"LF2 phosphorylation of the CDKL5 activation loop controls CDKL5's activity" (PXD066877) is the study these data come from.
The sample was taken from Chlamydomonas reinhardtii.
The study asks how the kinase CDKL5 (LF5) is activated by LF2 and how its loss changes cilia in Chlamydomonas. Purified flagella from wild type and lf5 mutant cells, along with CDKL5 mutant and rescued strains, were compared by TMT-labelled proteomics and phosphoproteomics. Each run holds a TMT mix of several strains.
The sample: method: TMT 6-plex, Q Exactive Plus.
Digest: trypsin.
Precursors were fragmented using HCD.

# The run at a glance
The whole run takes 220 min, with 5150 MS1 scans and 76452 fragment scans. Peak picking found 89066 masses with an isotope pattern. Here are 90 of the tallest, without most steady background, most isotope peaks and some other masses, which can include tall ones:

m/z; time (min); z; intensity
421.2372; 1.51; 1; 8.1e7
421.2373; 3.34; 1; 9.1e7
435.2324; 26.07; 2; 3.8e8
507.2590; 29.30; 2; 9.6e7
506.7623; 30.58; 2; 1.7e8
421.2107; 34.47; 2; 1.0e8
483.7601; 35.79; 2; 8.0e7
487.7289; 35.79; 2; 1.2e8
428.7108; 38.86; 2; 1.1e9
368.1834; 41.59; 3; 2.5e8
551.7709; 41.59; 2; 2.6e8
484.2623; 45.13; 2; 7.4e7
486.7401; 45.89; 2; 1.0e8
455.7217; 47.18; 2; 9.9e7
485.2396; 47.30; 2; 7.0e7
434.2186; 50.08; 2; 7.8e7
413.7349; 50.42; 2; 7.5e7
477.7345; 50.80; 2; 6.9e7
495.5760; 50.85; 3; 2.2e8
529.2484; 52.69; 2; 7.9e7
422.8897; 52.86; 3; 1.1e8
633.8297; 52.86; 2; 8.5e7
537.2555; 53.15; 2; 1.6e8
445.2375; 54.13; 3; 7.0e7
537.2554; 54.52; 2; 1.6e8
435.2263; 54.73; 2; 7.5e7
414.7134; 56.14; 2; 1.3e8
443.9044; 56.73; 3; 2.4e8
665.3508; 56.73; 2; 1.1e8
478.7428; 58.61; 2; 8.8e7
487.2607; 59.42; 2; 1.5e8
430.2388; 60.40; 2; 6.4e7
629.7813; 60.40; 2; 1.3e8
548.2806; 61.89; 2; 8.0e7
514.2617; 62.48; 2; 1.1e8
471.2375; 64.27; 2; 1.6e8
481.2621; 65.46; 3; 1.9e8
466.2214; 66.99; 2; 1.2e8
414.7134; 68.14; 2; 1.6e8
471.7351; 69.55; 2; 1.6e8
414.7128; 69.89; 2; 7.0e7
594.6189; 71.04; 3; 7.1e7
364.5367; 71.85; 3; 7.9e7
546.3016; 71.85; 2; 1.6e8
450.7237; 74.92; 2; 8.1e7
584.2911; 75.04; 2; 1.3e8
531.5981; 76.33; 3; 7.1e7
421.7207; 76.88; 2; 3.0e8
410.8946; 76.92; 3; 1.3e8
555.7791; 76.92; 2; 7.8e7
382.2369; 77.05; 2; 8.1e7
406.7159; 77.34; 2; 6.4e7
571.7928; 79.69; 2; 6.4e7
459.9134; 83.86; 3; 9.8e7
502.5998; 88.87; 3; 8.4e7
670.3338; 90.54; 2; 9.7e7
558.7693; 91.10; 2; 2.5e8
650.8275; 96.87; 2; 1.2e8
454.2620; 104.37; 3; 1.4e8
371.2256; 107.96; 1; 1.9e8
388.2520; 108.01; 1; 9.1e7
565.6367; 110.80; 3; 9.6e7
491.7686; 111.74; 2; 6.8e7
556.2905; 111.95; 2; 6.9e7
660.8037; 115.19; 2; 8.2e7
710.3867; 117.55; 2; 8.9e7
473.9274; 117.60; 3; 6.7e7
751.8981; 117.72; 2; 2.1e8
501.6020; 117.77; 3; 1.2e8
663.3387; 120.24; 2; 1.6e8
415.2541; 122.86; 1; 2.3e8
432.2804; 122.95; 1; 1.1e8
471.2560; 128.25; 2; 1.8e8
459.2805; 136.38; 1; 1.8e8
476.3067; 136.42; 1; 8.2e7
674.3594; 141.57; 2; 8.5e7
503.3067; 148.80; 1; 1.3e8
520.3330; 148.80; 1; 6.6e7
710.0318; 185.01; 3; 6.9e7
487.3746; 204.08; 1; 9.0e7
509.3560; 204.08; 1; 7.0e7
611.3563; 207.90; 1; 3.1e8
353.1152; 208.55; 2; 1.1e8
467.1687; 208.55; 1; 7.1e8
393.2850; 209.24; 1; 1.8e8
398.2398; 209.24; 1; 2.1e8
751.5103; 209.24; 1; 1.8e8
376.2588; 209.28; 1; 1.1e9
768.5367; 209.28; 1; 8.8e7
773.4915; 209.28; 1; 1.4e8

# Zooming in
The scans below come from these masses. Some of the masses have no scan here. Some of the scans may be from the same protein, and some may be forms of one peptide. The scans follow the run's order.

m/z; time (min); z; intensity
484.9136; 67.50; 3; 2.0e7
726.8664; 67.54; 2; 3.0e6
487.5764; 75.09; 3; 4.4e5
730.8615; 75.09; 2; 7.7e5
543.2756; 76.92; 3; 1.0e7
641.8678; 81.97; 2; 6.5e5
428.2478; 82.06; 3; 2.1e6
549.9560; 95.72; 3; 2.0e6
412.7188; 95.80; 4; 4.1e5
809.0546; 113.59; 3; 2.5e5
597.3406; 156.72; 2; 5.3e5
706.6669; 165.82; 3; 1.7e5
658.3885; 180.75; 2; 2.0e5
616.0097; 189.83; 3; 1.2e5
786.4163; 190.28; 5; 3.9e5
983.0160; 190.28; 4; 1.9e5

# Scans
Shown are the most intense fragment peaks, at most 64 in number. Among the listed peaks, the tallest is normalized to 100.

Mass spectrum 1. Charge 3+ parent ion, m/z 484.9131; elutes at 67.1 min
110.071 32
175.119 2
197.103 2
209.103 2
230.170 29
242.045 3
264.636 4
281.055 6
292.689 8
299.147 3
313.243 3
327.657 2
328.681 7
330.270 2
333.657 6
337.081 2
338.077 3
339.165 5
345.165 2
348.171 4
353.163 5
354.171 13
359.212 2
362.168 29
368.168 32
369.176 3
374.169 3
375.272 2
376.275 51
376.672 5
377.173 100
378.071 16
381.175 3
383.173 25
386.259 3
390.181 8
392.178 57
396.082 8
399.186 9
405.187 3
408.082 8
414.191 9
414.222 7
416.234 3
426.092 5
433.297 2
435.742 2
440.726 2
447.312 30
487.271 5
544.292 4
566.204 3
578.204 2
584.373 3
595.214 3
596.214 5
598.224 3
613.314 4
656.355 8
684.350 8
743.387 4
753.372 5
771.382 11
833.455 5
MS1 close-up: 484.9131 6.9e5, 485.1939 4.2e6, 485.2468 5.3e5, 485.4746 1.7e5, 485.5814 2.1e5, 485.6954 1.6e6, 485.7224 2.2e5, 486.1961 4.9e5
Peak labels:
mz,ion
376.275,y1+
447.312,y2+
584.373,y3+
292.689,y3++
359.212,b1+
416.234,b2+
487.271,b3+
544.292,b4+
613.314,b5-H3PO4+
684.350,b6-H3PO4+
771.382,b7-H3PO4+
110.071,immonium H
230.170,tag ion
Ranking:
* (tmt)-EGAGS(ph)ASHAK(tmt) - 75%
* (tmt)-EGAGSAS(ph)HAK(tmt) - 25%
The site of the modification is ambiguous.
Protein: HECT-type E3 ubiquitin transferase (CHLRE_12g548100v5, A0A2K3D6D9)

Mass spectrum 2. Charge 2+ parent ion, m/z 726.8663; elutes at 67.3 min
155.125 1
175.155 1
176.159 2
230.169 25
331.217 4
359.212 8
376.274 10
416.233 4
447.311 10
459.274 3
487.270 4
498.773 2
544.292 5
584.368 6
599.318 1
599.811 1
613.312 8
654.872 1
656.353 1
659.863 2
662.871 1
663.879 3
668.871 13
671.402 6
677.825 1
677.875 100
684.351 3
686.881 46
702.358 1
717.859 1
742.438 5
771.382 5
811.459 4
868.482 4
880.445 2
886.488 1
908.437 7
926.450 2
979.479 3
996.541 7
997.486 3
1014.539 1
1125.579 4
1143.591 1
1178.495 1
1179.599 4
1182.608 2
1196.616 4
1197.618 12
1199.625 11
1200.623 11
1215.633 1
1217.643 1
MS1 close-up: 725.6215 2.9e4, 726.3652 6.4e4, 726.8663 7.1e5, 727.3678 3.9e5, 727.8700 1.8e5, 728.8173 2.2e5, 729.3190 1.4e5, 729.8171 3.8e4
Peak labels:
mz,ion
376.274,y1+
447.311,y2+
584.368,y3+
671.402,y4+
742.438,y5+
359.212,b1+
416.233,b2+
487.270,b3+
544.292,b4+
811.459,y6-H3PO4+
868.482,y7-H3PO4+
996.541,y9-H3PO4+
498.773,y9-H3PO4++
613.312,b5-H3PO4+
684.351,b6-H3PO4+
771.382,b7-H3PO4+
908.437,b8-H3PO4+
979.479,b9-H3PO4+
331.217,a1+
459.274,a3+
677.875,prec-H3PO4++
717.859,prec-H2O++
230.169,tag ion
Ranking:
* (tmt)-EGAGS(ph)ASHAK(tmt) - 98%
Protein: HECT-type E3 ubiquitin transferase (CHLRE_12g548100v5, A0A2K3D6D9)

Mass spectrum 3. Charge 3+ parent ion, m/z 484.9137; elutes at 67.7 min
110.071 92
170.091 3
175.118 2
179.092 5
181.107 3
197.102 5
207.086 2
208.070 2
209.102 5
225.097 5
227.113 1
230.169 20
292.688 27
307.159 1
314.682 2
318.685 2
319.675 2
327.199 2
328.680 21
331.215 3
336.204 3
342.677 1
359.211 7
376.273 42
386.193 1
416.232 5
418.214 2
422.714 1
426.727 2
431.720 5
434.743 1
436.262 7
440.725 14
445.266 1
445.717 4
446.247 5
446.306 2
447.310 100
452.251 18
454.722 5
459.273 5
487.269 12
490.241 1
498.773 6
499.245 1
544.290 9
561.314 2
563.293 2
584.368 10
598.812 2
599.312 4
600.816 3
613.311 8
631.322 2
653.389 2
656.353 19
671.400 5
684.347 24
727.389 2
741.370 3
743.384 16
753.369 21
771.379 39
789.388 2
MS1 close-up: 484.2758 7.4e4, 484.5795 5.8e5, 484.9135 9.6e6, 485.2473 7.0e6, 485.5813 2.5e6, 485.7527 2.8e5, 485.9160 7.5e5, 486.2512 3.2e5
Same neutral mass as scan 2, at another charge and at about the same time. Shared peaks include that scan's b1+, b2+, b3+, b4+, y1+, y2+, y3+ and y4+.
Peak labels:
mz,ion
376.273,y1+
447.310,y2+
584.368,y3+
292.688,y3++
671.400,y4+
336.204,y4++
359.211,b1+
416.232,b2+
487.269,b3+
544.290,b4+
653.389,y4-H2O+
327.199,y4-H2O++
434.743,y7-H3PO4++
498.773,y9-H3PO4++
613.311,b5-H3PO4+
684.347,b6-H3PO4+
771.379,b7-H3PO4+
454.722,b8-H3PO4++
490.241,b9-H3PO4++
331.215,a1+
459.273,a3+
452.251,prec-H3PO4+++
181.107,int HA-CO
197.102,int SH-CO
207.086,int SH-H2O
209.102,int HA
225.097,int SH
110.071,immonium H
230.169,tag ion
Ranking:
* (tmt)-EGAGS(ph)ASHAK(tmt) - 98%
Protein: HECT-type E3 ubiquitin transferase (CHLRE_12g548100v5, A0A2K3D6D9)

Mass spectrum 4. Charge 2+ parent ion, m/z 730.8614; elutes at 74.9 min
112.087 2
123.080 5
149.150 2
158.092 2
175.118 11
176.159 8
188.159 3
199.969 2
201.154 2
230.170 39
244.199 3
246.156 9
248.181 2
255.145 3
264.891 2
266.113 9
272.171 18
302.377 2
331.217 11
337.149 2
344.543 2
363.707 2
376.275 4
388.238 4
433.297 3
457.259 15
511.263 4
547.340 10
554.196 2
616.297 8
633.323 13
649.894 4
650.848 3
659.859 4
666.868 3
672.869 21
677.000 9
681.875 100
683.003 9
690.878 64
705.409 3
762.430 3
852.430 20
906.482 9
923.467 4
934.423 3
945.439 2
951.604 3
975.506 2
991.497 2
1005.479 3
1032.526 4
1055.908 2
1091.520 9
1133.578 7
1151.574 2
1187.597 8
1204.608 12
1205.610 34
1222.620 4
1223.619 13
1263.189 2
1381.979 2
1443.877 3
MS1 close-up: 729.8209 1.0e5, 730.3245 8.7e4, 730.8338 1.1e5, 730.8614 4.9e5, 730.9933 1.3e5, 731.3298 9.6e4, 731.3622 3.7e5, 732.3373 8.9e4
Peak labels:
mz,ion
376.275,y1+
433.297,y2+
547.340,y4+
705.409,y6+
762.430,y7+
906.482,y9+
331.217,b1+
388.238,b2+
975.506,y10-H3PO4+
1032.526,y11-H3PO4+
457.259,b3-H3PO4+
681.875,prec-H3PO4++
230.170,tag ion
Ranking:
* (tmt)-TGS(ph)SGGGTGGGK(tmt) - 99%
Protein: F-box domain-containing protein (CHLRE_10g463250v5, A0A2K3DC18)

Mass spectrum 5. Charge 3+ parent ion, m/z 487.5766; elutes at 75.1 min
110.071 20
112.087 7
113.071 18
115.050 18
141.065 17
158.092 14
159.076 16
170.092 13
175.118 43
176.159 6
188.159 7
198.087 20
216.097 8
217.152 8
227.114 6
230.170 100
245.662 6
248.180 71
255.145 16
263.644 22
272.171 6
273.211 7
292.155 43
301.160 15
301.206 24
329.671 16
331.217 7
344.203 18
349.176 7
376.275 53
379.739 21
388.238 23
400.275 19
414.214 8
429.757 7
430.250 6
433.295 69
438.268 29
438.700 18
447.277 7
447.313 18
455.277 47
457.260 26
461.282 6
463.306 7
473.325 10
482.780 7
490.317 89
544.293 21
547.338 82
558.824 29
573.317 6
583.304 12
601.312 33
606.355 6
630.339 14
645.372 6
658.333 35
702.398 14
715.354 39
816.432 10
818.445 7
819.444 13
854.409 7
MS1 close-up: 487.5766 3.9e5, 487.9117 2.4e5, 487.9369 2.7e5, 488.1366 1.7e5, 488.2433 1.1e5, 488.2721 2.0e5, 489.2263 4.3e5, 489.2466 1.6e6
Same neutral mass as scan 4, at another charge and at about the same time. Recurring here: scan 4's b1+, b2+, y1+, y2+ and y4+.
Peak labels:
mz,ion
376.275,y1+
433.295,y2+
217.152,y2++
490.317,y3+
245.662,y3++
547.338,y4+
819.444,y8+
331.217,b1+
388.238,b2+
344.203,y6-H2O++
457.260,b3-H3PO4+
544.293,b4-H3PO4+
601.312,b5-H3PO4+
658.333,b6-H3PO4+
715.354,b7-H3PO4+
198.087,int GGT-H2O
216.097,int GGT
230.170,tag ion
Ranking:
* (tmt)-TGS(ph)SGGGTGGGK(tmt) - 75%
* (tmt)-TGSS(ph)GGGTGGGK(tmt) - 20%
The site of the modification is ambiguous.
Protein: F-box domain-containing protein (CHLRE_10g463250v5, A0A2K3DC18)

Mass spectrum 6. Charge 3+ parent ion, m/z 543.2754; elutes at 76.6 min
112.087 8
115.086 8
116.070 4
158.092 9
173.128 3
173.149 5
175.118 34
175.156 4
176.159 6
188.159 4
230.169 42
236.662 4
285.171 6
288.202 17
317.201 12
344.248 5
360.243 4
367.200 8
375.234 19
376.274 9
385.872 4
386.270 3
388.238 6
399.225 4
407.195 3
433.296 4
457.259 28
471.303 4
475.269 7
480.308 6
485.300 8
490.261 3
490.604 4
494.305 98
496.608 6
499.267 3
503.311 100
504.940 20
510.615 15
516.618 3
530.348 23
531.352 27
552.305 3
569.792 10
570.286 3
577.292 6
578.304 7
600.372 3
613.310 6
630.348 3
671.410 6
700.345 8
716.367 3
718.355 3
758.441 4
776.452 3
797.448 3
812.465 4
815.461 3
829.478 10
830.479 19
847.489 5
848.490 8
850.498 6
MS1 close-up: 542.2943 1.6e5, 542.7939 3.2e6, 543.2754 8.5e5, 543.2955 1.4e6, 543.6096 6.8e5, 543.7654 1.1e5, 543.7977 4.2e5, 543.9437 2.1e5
Peak labels:
mz,ion
175.118,y1+
288.202,y2+
375.234,y3+
490.261,y4+
577.292,y5+
367.200,y6++
386.270,b1+
158.092,y1-NH3+
716.367,y6-NH3+
285.171,b3-H3PO4++
797.448,b5-H3PO4+
399.225,b5-H3PO4++
578.304,b8-H3PO4++
510.615,prec-H3PO4+++
112.087,immonium R-NH3
230.169,tag ion
Ranking:
* (tmt)-RNS(ph)LDRSDSIR - 99%
Protein: Uncharacterized protein (CHLRE_05g246950v5, A0A2K3DS55)

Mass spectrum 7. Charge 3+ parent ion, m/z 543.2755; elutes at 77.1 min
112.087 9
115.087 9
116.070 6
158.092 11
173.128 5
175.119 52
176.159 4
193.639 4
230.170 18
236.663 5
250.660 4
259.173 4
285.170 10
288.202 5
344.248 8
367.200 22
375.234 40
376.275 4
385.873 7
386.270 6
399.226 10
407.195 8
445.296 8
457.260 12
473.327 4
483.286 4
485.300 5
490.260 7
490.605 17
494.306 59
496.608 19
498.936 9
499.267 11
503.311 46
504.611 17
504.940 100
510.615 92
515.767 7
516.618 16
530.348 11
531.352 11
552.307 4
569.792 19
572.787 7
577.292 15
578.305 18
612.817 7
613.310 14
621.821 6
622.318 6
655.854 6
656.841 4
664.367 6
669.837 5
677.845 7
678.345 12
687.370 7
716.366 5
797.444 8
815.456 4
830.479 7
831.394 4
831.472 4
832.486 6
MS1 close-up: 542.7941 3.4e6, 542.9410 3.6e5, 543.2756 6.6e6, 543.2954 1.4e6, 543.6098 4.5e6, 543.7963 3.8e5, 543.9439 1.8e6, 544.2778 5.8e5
Same precursor as scan 6. Shared peaks include scan 6's b1+, y1+, y2+, y3+, y4+, y5+ and y6++.
Peak labels:
mz,ion
175.119,y1+
288.202,y2+
375.234,y3+
490.260,y4+
577.292,y5+
367.200,y6++
386.270,b1+
193.639,b1++
250.660,b2++
158.092,y1-NH3+
716.366,y6-NH3+
831.394,y7-NH3+
515.767,y9-H3PO4++
572.787,y10-H3PO4++
483.286,b2-NH3+
285.170,b3-H3PO4++
797.444,b5-H3PO4+
399.226,b5-H3PO4++
578.305,b8-H3PO4++
621.821,b9-H3PO4++
510.615,prec-H3PO4+++
112.087,immonium R-NH3
230.170,tag ion
622.318,b9-H3PO4++ M+1
Ranking:
* (tmt)-RNS(ph)LDRSDSIR - 99%
Protein: Uncharacterized protein (CHLRE_05g246950v5, A0A2K3DS55)

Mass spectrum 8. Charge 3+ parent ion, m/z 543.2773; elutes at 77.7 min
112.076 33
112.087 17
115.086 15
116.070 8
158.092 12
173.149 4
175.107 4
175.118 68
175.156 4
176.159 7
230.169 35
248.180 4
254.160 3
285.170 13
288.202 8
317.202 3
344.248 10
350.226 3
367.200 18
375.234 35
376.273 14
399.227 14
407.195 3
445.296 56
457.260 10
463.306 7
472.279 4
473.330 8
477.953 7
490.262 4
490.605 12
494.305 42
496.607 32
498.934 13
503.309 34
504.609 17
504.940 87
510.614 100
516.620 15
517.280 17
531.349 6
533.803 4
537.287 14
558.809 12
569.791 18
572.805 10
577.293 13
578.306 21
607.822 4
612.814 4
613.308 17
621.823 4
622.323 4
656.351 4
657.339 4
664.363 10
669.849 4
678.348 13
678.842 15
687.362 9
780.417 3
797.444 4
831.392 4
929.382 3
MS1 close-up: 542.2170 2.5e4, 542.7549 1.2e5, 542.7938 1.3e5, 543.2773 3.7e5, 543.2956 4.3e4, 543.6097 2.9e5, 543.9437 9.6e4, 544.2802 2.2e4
Same precursor as scan 7. Recurring here: that scan's y1+, y2+, y3+, y4+, y5+ and y6++.
Peak labels:
mz,ion
175.118,y1+
288.202,y2+
375.234,y3+
490.262,y4+
577.293,y5+
367.200,y6++
158.092,y1-NH3+
831.392,y7-NH3+
285.170,b3-H3PO4++
797.444,b5-H3PO4+
399.227,b5-H3PO4++
578.306,b8-H3PO4++
621.823,b9-H3PO4++
510.614,prec-H3PO4+++
112.087,immonium R-NH3
230.169,tag ion
622.323,b9-H3PO4++ M+1
Ranking:
* (tmt)-RNS(ph)LDRSDSIR - 99%
Protein: Uncharacterized protein (CHLRE_05g246950v5, A0A2K3DS55)

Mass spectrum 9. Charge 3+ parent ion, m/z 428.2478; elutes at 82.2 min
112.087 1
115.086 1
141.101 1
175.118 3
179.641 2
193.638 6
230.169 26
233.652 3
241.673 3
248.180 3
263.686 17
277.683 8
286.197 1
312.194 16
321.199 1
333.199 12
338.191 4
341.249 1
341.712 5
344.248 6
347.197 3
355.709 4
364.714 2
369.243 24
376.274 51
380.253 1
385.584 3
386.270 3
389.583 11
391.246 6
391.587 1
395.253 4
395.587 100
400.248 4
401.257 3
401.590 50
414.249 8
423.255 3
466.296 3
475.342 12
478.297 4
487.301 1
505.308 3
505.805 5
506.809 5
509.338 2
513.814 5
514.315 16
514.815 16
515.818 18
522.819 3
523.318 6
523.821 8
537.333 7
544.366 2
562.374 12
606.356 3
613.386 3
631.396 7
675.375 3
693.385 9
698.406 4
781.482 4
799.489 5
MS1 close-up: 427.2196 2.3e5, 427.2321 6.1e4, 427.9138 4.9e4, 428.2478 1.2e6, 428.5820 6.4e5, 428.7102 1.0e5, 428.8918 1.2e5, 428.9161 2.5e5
Peak labels:
mz,ion
376.274,y1+
475.342,y2+
562.374,y3+
386.270,b1+
193.638,b1++
277.683,b3++
544.366,y3-H2O+
631.396,y4-H3PO4+
799.489,y6-H3PO4+
400.248,y6-H3PO4++
466.296,b2-NH3+
233.652,b2-NH3++
537.333,b3-NH3+
312.194,b4-H3PO4++
355.709,b5-H3PO4++
395.587,prec-H3PO4+++
112.087,immonium R-NH3
230.169,tag ion
Ranking:
* (tmt)-RPAS(ph)SVK(tmt) - 98%
Protein: HECT-type E3 ubiquitin transferase (CHLRE_12g548100v5, A0A2K3D6D9)

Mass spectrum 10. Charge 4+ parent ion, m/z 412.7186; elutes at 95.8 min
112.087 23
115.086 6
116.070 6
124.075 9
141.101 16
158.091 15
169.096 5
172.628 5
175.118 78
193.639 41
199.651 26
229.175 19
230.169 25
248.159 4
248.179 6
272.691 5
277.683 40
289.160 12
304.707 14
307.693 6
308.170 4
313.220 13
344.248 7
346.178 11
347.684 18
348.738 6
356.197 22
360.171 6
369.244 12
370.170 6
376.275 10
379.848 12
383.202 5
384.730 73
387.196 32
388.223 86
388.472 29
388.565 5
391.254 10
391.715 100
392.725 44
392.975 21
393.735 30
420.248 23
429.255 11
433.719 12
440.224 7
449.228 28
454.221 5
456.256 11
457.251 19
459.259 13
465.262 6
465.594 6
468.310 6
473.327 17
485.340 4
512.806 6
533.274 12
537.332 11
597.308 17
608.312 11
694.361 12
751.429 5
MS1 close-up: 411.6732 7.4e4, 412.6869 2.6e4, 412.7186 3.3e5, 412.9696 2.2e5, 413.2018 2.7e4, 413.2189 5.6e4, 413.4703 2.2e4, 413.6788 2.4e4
Peak labels:
mz,ion
175.118,y1+
387.196,y3+
356.197,y6++
391.715,y7++
449.228,y8++
193.639,b1++
485.340,b2+
433.719,b5++
158.091,y1-NH3+
370.170,y3-NH3+
597.308,y5-NH3+
694.361,y6-NH3+
347.684,y6-NH3++
383.202,y7-NH3++
440.224,y8-H2O++
533.274,y10-H3PO4++
468.310,b2-NH3+
277.683,b3-H3PO4++
384.730,b5-H3PO4++
420.248,b6-H3PO4++
388.223,prec-H3PO4++++
141.101,int AP-CO
169.096,int AP
112.087,immonium R-NH3
230.169,tag ion
388.472,prec-H3PO4++++ M+1
Ranking:
* (tmt)-RVS(ph)VDAPARPDR - 99%
Protein: Uncharacterized protein (CHLRE_05g246950v5, A0A2K3DS55)

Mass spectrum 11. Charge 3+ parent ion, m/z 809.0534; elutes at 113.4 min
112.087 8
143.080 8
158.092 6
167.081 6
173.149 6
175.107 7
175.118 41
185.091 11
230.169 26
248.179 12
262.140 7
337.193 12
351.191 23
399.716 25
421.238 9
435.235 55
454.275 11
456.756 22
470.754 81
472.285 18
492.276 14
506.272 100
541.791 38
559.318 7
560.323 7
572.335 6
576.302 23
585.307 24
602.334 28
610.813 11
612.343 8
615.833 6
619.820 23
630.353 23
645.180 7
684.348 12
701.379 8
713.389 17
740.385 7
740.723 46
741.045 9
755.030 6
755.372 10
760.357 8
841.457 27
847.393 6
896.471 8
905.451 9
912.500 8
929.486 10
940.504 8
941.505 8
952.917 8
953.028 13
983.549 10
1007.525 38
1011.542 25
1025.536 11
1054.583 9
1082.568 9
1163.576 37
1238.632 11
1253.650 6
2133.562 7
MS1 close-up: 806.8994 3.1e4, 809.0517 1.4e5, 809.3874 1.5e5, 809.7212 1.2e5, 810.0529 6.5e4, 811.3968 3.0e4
Peak labels:
mz,ion
175.118,y1+
472.285,y4+
559.318,y5+
630.353,y6+
905.451,y9+
572.335,b3+
701.379,b4+
351.191,b4++
399.716,b5++
435.235,b6++
940.504,b7+
470.754,b7++
1011.542,b8+
506.272,b8++
1082.568,b9+
541.791,b9++
585.307,b10++
158.092,y1-NH3+
454.275,y4-H2O+
612.343,y6-H2O+
713.389,y7-CH4SO+
760.357,y7-NH3+
1025.536,y11-CH4SO+
684.348,b4-NH3+
576.302,b10-H2O++
1238.632,b11-H3PO4+
619.820,b11-H3PO4++
912.500,a7+
983.549,a8+
1054.583,a9+
143.080,int AA
167.081,int PS-H2O
185.091,int PS
112.087,immonium R-NH3
230.169,tag ion
941.505,b7+ M+1
Ranking:
* (tmt)-RGEEPAAAASS(ph)PSGAM(ox)ASPSLR - 70%
* (tmt)-RGEEPAAAAS(ph)SPSGAM(ox)ASPSLR - 25%
The site of the modification is ambiguous.
Protein: Uncharacterized protein (CHLRE_05g246950v5, A0A2K3DS55)

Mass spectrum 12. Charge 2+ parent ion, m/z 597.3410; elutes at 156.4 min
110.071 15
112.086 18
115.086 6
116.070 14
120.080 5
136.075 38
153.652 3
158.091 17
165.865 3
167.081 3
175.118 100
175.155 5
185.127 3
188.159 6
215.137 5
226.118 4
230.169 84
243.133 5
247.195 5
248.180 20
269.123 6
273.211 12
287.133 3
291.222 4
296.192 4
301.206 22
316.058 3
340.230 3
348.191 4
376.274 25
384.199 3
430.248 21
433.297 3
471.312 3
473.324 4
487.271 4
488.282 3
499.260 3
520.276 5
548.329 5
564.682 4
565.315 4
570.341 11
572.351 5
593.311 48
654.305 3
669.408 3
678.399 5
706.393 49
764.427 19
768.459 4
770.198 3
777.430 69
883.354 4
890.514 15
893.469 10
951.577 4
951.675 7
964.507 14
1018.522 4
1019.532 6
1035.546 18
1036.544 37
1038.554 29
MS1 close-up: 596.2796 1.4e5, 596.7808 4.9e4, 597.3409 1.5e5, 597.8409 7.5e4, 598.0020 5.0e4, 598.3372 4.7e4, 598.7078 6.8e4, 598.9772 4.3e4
Peak labels:
mz,ion
175.118,y1+
488.282,y4+
764.427,y6+
893.469,y7+
301.206,b1+
430.248,b2+
593.311,b3+
706.393,b4+
777.430,b5+
890.514,b6+
158.091,y1-NH3+
287.133,y2-NH3+
273.211,a1+
565.315,a3+
678.399,a4+
185.127,int LA
215.137,int LE-CO
243.133,int LE
348.191,int YLA
112.086,immonium R-NH3
136.075,immonium Y
230.169,tag ion
Ranking:
* (tmt)-AEYLALER - 99%
Protein: Uncharacterized protein (CHLRE_03g200700v5, A0A2K3DZF0)

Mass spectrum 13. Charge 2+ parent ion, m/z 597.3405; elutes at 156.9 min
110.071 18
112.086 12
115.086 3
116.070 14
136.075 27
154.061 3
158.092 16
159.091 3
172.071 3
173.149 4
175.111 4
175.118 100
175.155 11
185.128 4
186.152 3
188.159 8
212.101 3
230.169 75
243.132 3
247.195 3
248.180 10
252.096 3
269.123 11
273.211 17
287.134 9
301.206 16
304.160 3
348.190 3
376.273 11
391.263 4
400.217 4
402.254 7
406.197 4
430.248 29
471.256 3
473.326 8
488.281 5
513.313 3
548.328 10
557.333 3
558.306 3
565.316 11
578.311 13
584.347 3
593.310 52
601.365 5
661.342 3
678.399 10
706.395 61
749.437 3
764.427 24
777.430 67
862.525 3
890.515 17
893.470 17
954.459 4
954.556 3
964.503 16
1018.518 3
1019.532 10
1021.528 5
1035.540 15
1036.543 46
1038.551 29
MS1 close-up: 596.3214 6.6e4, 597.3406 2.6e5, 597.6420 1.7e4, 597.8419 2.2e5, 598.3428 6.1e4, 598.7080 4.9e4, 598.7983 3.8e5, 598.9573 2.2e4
Same precursor as scan 12. Shared peaks include that scan's b3+, b4+, b5+, b6+, y1+, y4+, y6+ and y7+.
Peak labels:
mz,ion
175.118,y1+
304.160,y2+
488.281,y4+
601.365,y5+
764.427,y6+
893.470,y7+
301.206,b1+
430.248,b2+
593.310,b3+
706.395,b4+
777.430,b5+
890.515,b6+
158.092,y1-NH3+
287.134,y2-NH3+
400.217,y3-NH3+
471.256,y4-NH3+
273.211,a1+
402.254,a2+
565.316,a3+
678.399,a4+
749.437,a5+
862.525,a6+
185.128,int LA
243.132,int LE
348.190,int YLA
406.197,int EYL
112.086,immonium R-NH3
136.075,immonium Y
230.169,tag ion
Ranking:
* (tmt)-AEYLALER - 99%
Protein: Uncharacterized protein (CHLRE_03g200700v5, A0A2K3DZF0)

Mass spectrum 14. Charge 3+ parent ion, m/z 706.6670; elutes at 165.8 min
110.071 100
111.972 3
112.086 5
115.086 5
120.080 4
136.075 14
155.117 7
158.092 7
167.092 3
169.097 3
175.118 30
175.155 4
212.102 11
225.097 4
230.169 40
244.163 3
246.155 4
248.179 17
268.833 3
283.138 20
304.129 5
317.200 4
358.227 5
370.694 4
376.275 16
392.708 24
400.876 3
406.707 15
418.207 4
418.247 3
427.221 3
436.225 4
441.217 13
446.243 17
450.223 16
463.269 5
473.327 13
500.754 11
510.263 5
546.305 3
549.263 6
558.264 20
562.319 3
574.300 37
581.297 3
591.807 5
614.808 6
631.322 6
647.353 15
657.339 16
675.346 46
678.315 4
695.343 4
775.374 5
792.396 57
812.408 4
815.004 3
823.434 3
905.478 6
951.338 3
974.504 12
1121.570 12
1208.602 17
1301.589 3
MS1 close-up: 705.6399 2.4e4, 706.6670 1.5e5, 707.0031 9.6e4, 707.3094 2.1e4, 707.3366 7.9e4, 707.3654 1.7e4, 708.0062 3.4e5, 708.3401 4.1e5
Peak labels:
mz,ion
175.118,y1+
246.155,y2+
510.263,y4+
581.297,y5+
695.343,y6+
792.396,y7+
905.478,y8+
317.200,b1+
446.243,b2+
574.300,b3+
675.346,b4+
812.408,b5+
406.707,b5++
450.223,b6++
158.092,y1-NH3+
678.315,y6-NH3+
775.374,y7-NH3+
974.504,y9-H3PO4+
1121.570,y10-H3PO4+
1208.602,y11-H3PO4+
657.339,b4-H2O+
441.217,b6-H2O++
558.264,b8-H3PO4++
614.808,b9-H3PO4++
418.247,a2+
546.305,a3+
647.353,a4+
212.102,int PN
225.097,int HS
283.138,int PNA
110.071,immonium H
112.086,immonium R-NH3
120.080,immonium F
136.075,immonium Y
230.169,tag ion
Ranking:
* (tmt)-SEQTHSFS(ph)LPNAYTAR - 95%
Protein: Uncharacterized protein (CHLRE_03g200700v5, A0A2K3DZF0)

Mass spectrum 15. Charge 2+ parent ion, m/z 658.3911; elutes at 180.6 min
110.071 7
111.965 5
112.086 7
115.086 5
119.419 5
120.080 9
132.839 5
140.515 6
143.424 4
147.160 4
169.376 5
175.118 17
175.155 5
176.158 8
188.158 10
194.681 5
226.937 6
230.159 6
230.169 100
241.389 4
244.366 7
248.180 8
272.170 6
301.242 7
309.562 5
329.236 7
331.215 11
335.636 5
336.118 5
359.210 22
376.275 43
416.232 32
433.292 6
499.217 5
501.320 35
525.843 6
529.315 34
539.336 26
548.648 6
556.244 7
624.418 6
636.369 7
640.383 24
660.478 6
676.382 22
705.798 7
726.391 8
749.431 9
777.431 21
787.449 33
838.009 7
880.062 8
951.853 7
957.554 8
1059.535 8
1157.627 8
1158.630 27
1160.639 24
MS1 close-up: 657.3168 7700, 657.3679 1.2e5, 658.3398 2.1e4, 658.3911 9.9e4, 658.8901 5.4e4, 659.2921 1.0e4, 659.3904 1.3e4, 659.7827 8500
Peak labels:
mz,ion
376.275,y1+
539.336,y2+
640.383,y3+
787.449,y4+
957.554,y6+
359.210,b1+
416.232,b2+
529.315,b3+
676.382,b4+
777.431,b5+
331.215,a1+
501.320,a3+
749.431,a5+
120.080,immonium F
230.169,tag ion
Ranking:
* (tmt)-EGIFTYK(tmt) - 90%
Protein: Uncharacterized protein (CHLRE_03g200700v5, A0A2K3DZF0)

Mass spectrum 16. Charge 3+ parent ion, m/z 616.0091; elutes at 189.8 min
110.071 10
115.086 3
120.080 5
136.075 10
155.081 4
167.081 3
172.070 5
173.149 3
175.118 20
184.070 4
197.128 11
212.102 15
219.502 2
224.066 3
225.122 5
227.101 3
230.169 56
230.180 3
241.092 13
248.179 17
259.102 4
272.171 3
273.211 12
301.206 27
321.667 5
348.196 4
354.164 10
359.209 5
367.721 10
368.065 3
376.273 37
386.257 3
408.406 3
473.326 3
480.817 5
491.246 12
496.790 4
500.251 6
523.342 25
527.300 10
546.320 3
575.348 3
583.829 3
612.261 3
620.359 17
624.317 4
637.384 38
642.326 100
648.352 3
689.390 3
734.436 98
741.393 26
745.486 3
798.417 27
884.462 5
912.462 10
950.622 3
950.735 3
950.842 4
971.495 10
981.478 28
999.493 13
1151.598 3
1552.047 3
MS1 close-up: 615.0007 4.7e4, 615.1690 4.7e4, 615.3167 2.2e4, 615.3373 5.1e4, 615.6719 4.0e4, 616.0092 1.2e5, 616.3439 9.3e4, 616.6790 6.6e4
Peak labels:
mz,ion
376.273,y1+
523.342,y2+
637.384,y3+
734.436,y4+
367.721,y4++
301.206,b1+
527.300,b3+
642.326,b4+
741.393,b5+
798.417,b6+
912.462,b7+
999.493,b8+
620.359,y3-NH3+
359.209,y4-NH3++
624.317,b4-H2O+
981.478,b8-H2O+
273.211,a1+
884.462,a7+
971.495,a8+
172.070,int GN
212.102,int PN
227.101,int PE
241.092,int GNS-H2O
259.102,int GNS
612.261,int PEDVGN
120.080,immonium F
230.169,tag ion
Ranking:
* (tmt)-APEDVGNSIPNFK(tmt) - 99%
Protein: Uncharacterized protein (CHLRE_03g200700v5, A0A2K3DZF0)

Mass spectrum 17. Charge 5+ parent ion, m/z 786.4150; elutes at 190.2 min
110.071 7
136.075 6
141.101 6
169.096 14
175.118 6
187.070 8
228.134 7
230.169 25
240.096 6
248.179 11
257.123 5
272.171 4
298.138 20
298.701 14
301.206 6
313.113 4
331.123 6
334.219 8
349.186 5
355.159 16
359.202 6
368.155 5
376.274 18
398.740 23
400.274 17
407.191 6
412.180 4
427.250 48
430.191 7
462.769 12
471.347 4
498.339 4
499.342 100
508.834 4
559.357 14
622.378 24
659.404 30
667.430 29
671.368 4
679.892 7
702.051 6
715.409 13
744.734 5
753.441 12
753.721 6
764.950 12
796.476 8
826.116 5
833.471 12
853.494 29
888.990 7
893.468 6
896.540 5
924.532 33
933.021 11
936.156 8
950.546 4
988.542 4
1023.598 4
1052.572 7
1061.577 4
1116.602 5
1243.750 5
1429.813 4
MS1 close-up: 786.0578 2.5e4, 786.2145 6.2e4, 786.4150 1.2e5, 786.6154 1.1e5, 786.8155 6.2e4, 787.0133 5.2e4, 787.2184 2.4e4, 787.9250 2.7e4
Peak labels:
mz,ion
376.274,y1+
659.404,y3+
508.834,y4++
559.357,y5++
671.368,y7++
301.206,b1+
400.274,b2+
499.342,b3+
667.430,b5+
796.476,b6+
853.494,b7+
924.532,b8+
1023.598,b9+
1243.750,y7-H3PO4+
622.378,y7-H3PO4++
679.892,y8-H3PO4++
1429.813,y9-H3PO4+
715.409,y9-H3PO4++
764.950,y10-H3PO4++
833.471,y11-H3PO4++
933.021,y13-H3PO4++
471.347,a3+
896.540,a8+
141.101,int PA-CO
169.096,int PA
187.070,int EG
228.134,int VQ
257.123,int QQ
298.138,int PAE
331.123,int GASD
355.159,int PAEG
430.191,int SDVQ
110.071,immonium H
230.169,tag ion
Ranking:
* (tmt)-AVVPAEGAVGASDVQQQQAQHVADGS(ph)TK(tmt)PWK(tmt) at M+1 - 90%
* (tmt)-AVVPAEGAVGASDVQQQQAQHVADGST(ph)K(tmt)PWK(tmt) at M+1 - 5%
The site of the modification is ambiguous.
Protein: HECT-type E3 ubiquitin transferase (CHLRE_12g548100v5, A0A2K3D6D9)

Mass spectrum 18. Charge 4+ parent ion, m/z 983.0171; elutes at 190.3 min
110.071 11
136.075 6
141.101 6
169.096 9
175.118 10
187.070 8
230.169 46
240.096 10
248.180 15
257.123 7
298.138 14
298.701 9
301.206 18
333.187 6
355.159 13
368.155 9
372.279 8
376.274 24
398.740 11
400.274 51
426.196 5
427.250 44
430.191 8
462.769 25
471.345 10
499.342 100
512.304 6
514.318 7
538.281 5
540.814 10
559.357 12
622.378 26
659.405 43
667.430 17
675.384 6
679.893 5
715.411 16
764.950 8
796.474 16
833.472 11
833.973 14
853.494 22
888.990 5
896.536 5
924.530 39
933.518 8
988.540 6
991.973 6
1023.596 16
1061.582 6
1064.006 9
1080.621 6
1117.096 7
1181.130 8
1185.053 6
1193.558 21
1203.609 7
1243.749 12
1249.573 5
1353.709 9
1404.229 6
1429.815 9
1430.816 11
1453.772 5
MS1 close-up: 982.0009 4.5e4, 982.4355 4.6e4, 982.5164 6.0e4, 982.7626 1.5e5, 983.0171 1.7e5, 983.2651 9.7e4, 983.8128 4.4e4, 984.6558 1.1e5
Peak labels:
mz,ion
376.274,y1+
659.405,y3+
559.357,y5++
301.206,b1+
400.274,b2+
499.342,b3+
667.430,b5+
796.474,b6+
853.494,b7+
924.530,b8+
1023.596,b9+
1080.621,b10+
1353.709,b13+
1243.749,y7-H3PO4+
622.378,y7-H3PO4++
679.893,y8-H3PO4++
1429.815,y9-H3PO4+
715.411,y9-H3PO4++
764.950,y10-H3PO4++
833.472,y11-H3PO4++
372.279,a2+
471.345,a3+
896.536,a8+
141.101,int PA-CO
169.096,int PA
187.070,int EG
257.123,int QQ
298.138,int PAE
355.159,int PAEG
426.196,int PAEGA
430.191,int SDVQ
110.071,immonium H
230.169,tag ion
833.973,y11-H3PO4++ M+1
1430.816,y9-H3PO4+ M+1
Ranking:
* (tmt)-AVVPAEGAVGASDVQQQQAQHVADGS(ph)TK(tmt)PWK(tmt) at M+2 - 85%
* (tmt)-AVVPAEGAVGASDVQQQQAQHVADGST(ph)K(tmt)PWK(tmt) at M+2 - 5%
The site of the modification is ambiguous.
Protein: HECT-type E3 ubiquitin transferase (CHLRE_12g548100v5, A0A2K3D6D9)

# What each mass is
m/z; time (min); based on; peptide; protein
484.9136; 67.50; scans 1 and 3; (tmt)-EGAGS(ph)ASHAK(tmt); HECT-type E3 ubiquitin transferase (A0A2K3D6D9)
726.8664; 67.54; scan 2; (tmt)-EGAGS(ph)ASHAK(tmt); HECT-type E3 ubiquitin transferase (A0A2K3D6D9)
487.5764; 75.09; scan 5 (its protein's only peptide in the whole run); (tmt)-TGS(ph)SGGGTGGGK(tmt) (site uncertain); F-box domain-containing protein (A0A2K3DC18) (rests on one peptide)
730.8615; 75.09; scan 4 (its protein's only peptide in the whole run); (tmt)-TGS(ph)SGGGTGGGK(tmt); F-box domain-containing protein (A0A2K3DC18) (rests on one peptide)
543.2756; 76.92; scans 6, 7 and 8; (tmt)-RNS(ph)LDRSDSIR; Uncharacterized protein (A0A2K3DS55)
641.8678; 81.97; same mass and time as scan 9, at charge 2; (tmt)-RPAS(ph)SVK(tmt); HECT-type E3 ubiquitin transferase (A0A2K3D6D9)
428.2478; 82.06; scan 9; (tmt)-RPAS(ph)SVK(tmt); HECT-type E3 ubiquitin transferase (A0A2K3D6D9)
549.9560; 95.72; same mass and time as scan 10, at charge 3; (tmt)-RVS(ph)VDAPARPDR; Uncharacterized protein (A0A2K3DS55)
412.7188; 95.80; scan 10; (tmt)-RVS(ph)VDAPARPDR; Uncharacterized protein (A0A2K3DS55)
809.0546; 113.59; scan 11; (tmt)-RGEEPAAAASS(ph)PSGAM(ox)ASPSLR (site uncertain); Uncharacterized protein (A0A2K3DS55)
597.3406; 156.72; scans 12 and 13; (tmt)-AEYLALER; Uncharacterized protein (A0A2K3DZF0)
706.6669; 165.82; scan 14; (tmt)-SEQTHSFS(ph)LPNAYTAR; Uncharacterized protein (A0A2K3DZF0)
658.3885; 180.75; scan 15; (tmt)-EGIFTYK(tmt); Uncharacterized protein (A0A2K3DZF0)
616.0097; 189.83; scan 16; (tmt)-APEDVGNSIPNFK(tmt); Uncharacterized protein (A0A2K3DZF0)
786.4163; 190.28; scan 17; (tmt)-AVVPAEGAVGASDVQQQQAQHVADGS(ph)TK(tmt)PWK(tmt) at M+1 (site uncertain); HECT-type E3 ubiquitin transferase (A0A2K3D6D9)
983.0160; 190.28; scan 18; (tmt)-AVVPAEGAVGASDVQQQQAQHVADGS(ph)TK(tmt)PWK(tmt) at M+2 (site uncertain); HECT-type E3 ubiquitin transferase (A0A2K3D6D9)

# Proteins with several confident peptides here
- Scans 1, 2, 3, 9, 17 and 18: 3 peptides of HECT-type E3 ubiquitin transferase (CHLRE_12g548100v5, A0A2K3D6D9). These scans cover residues 8-38 and 54-70 of its 965 residues.
- Scans 6, 7, 8, 10 and 11: 3 peptides of Uncharacterized protein (CHLRE_05g246950v5, A0A2K3DS55). These scans cover residues 154-164, 183-194 and 200-221 of its 466 residues.
- Scans 12, 13, 14, 15 and 16: 4 peptides of Uncharacterized protein (CHLRE_03g200700v5, A0A2K3DZF0). These scans cover residues 23-42, 51-66 and 169-176 of its 214 residues.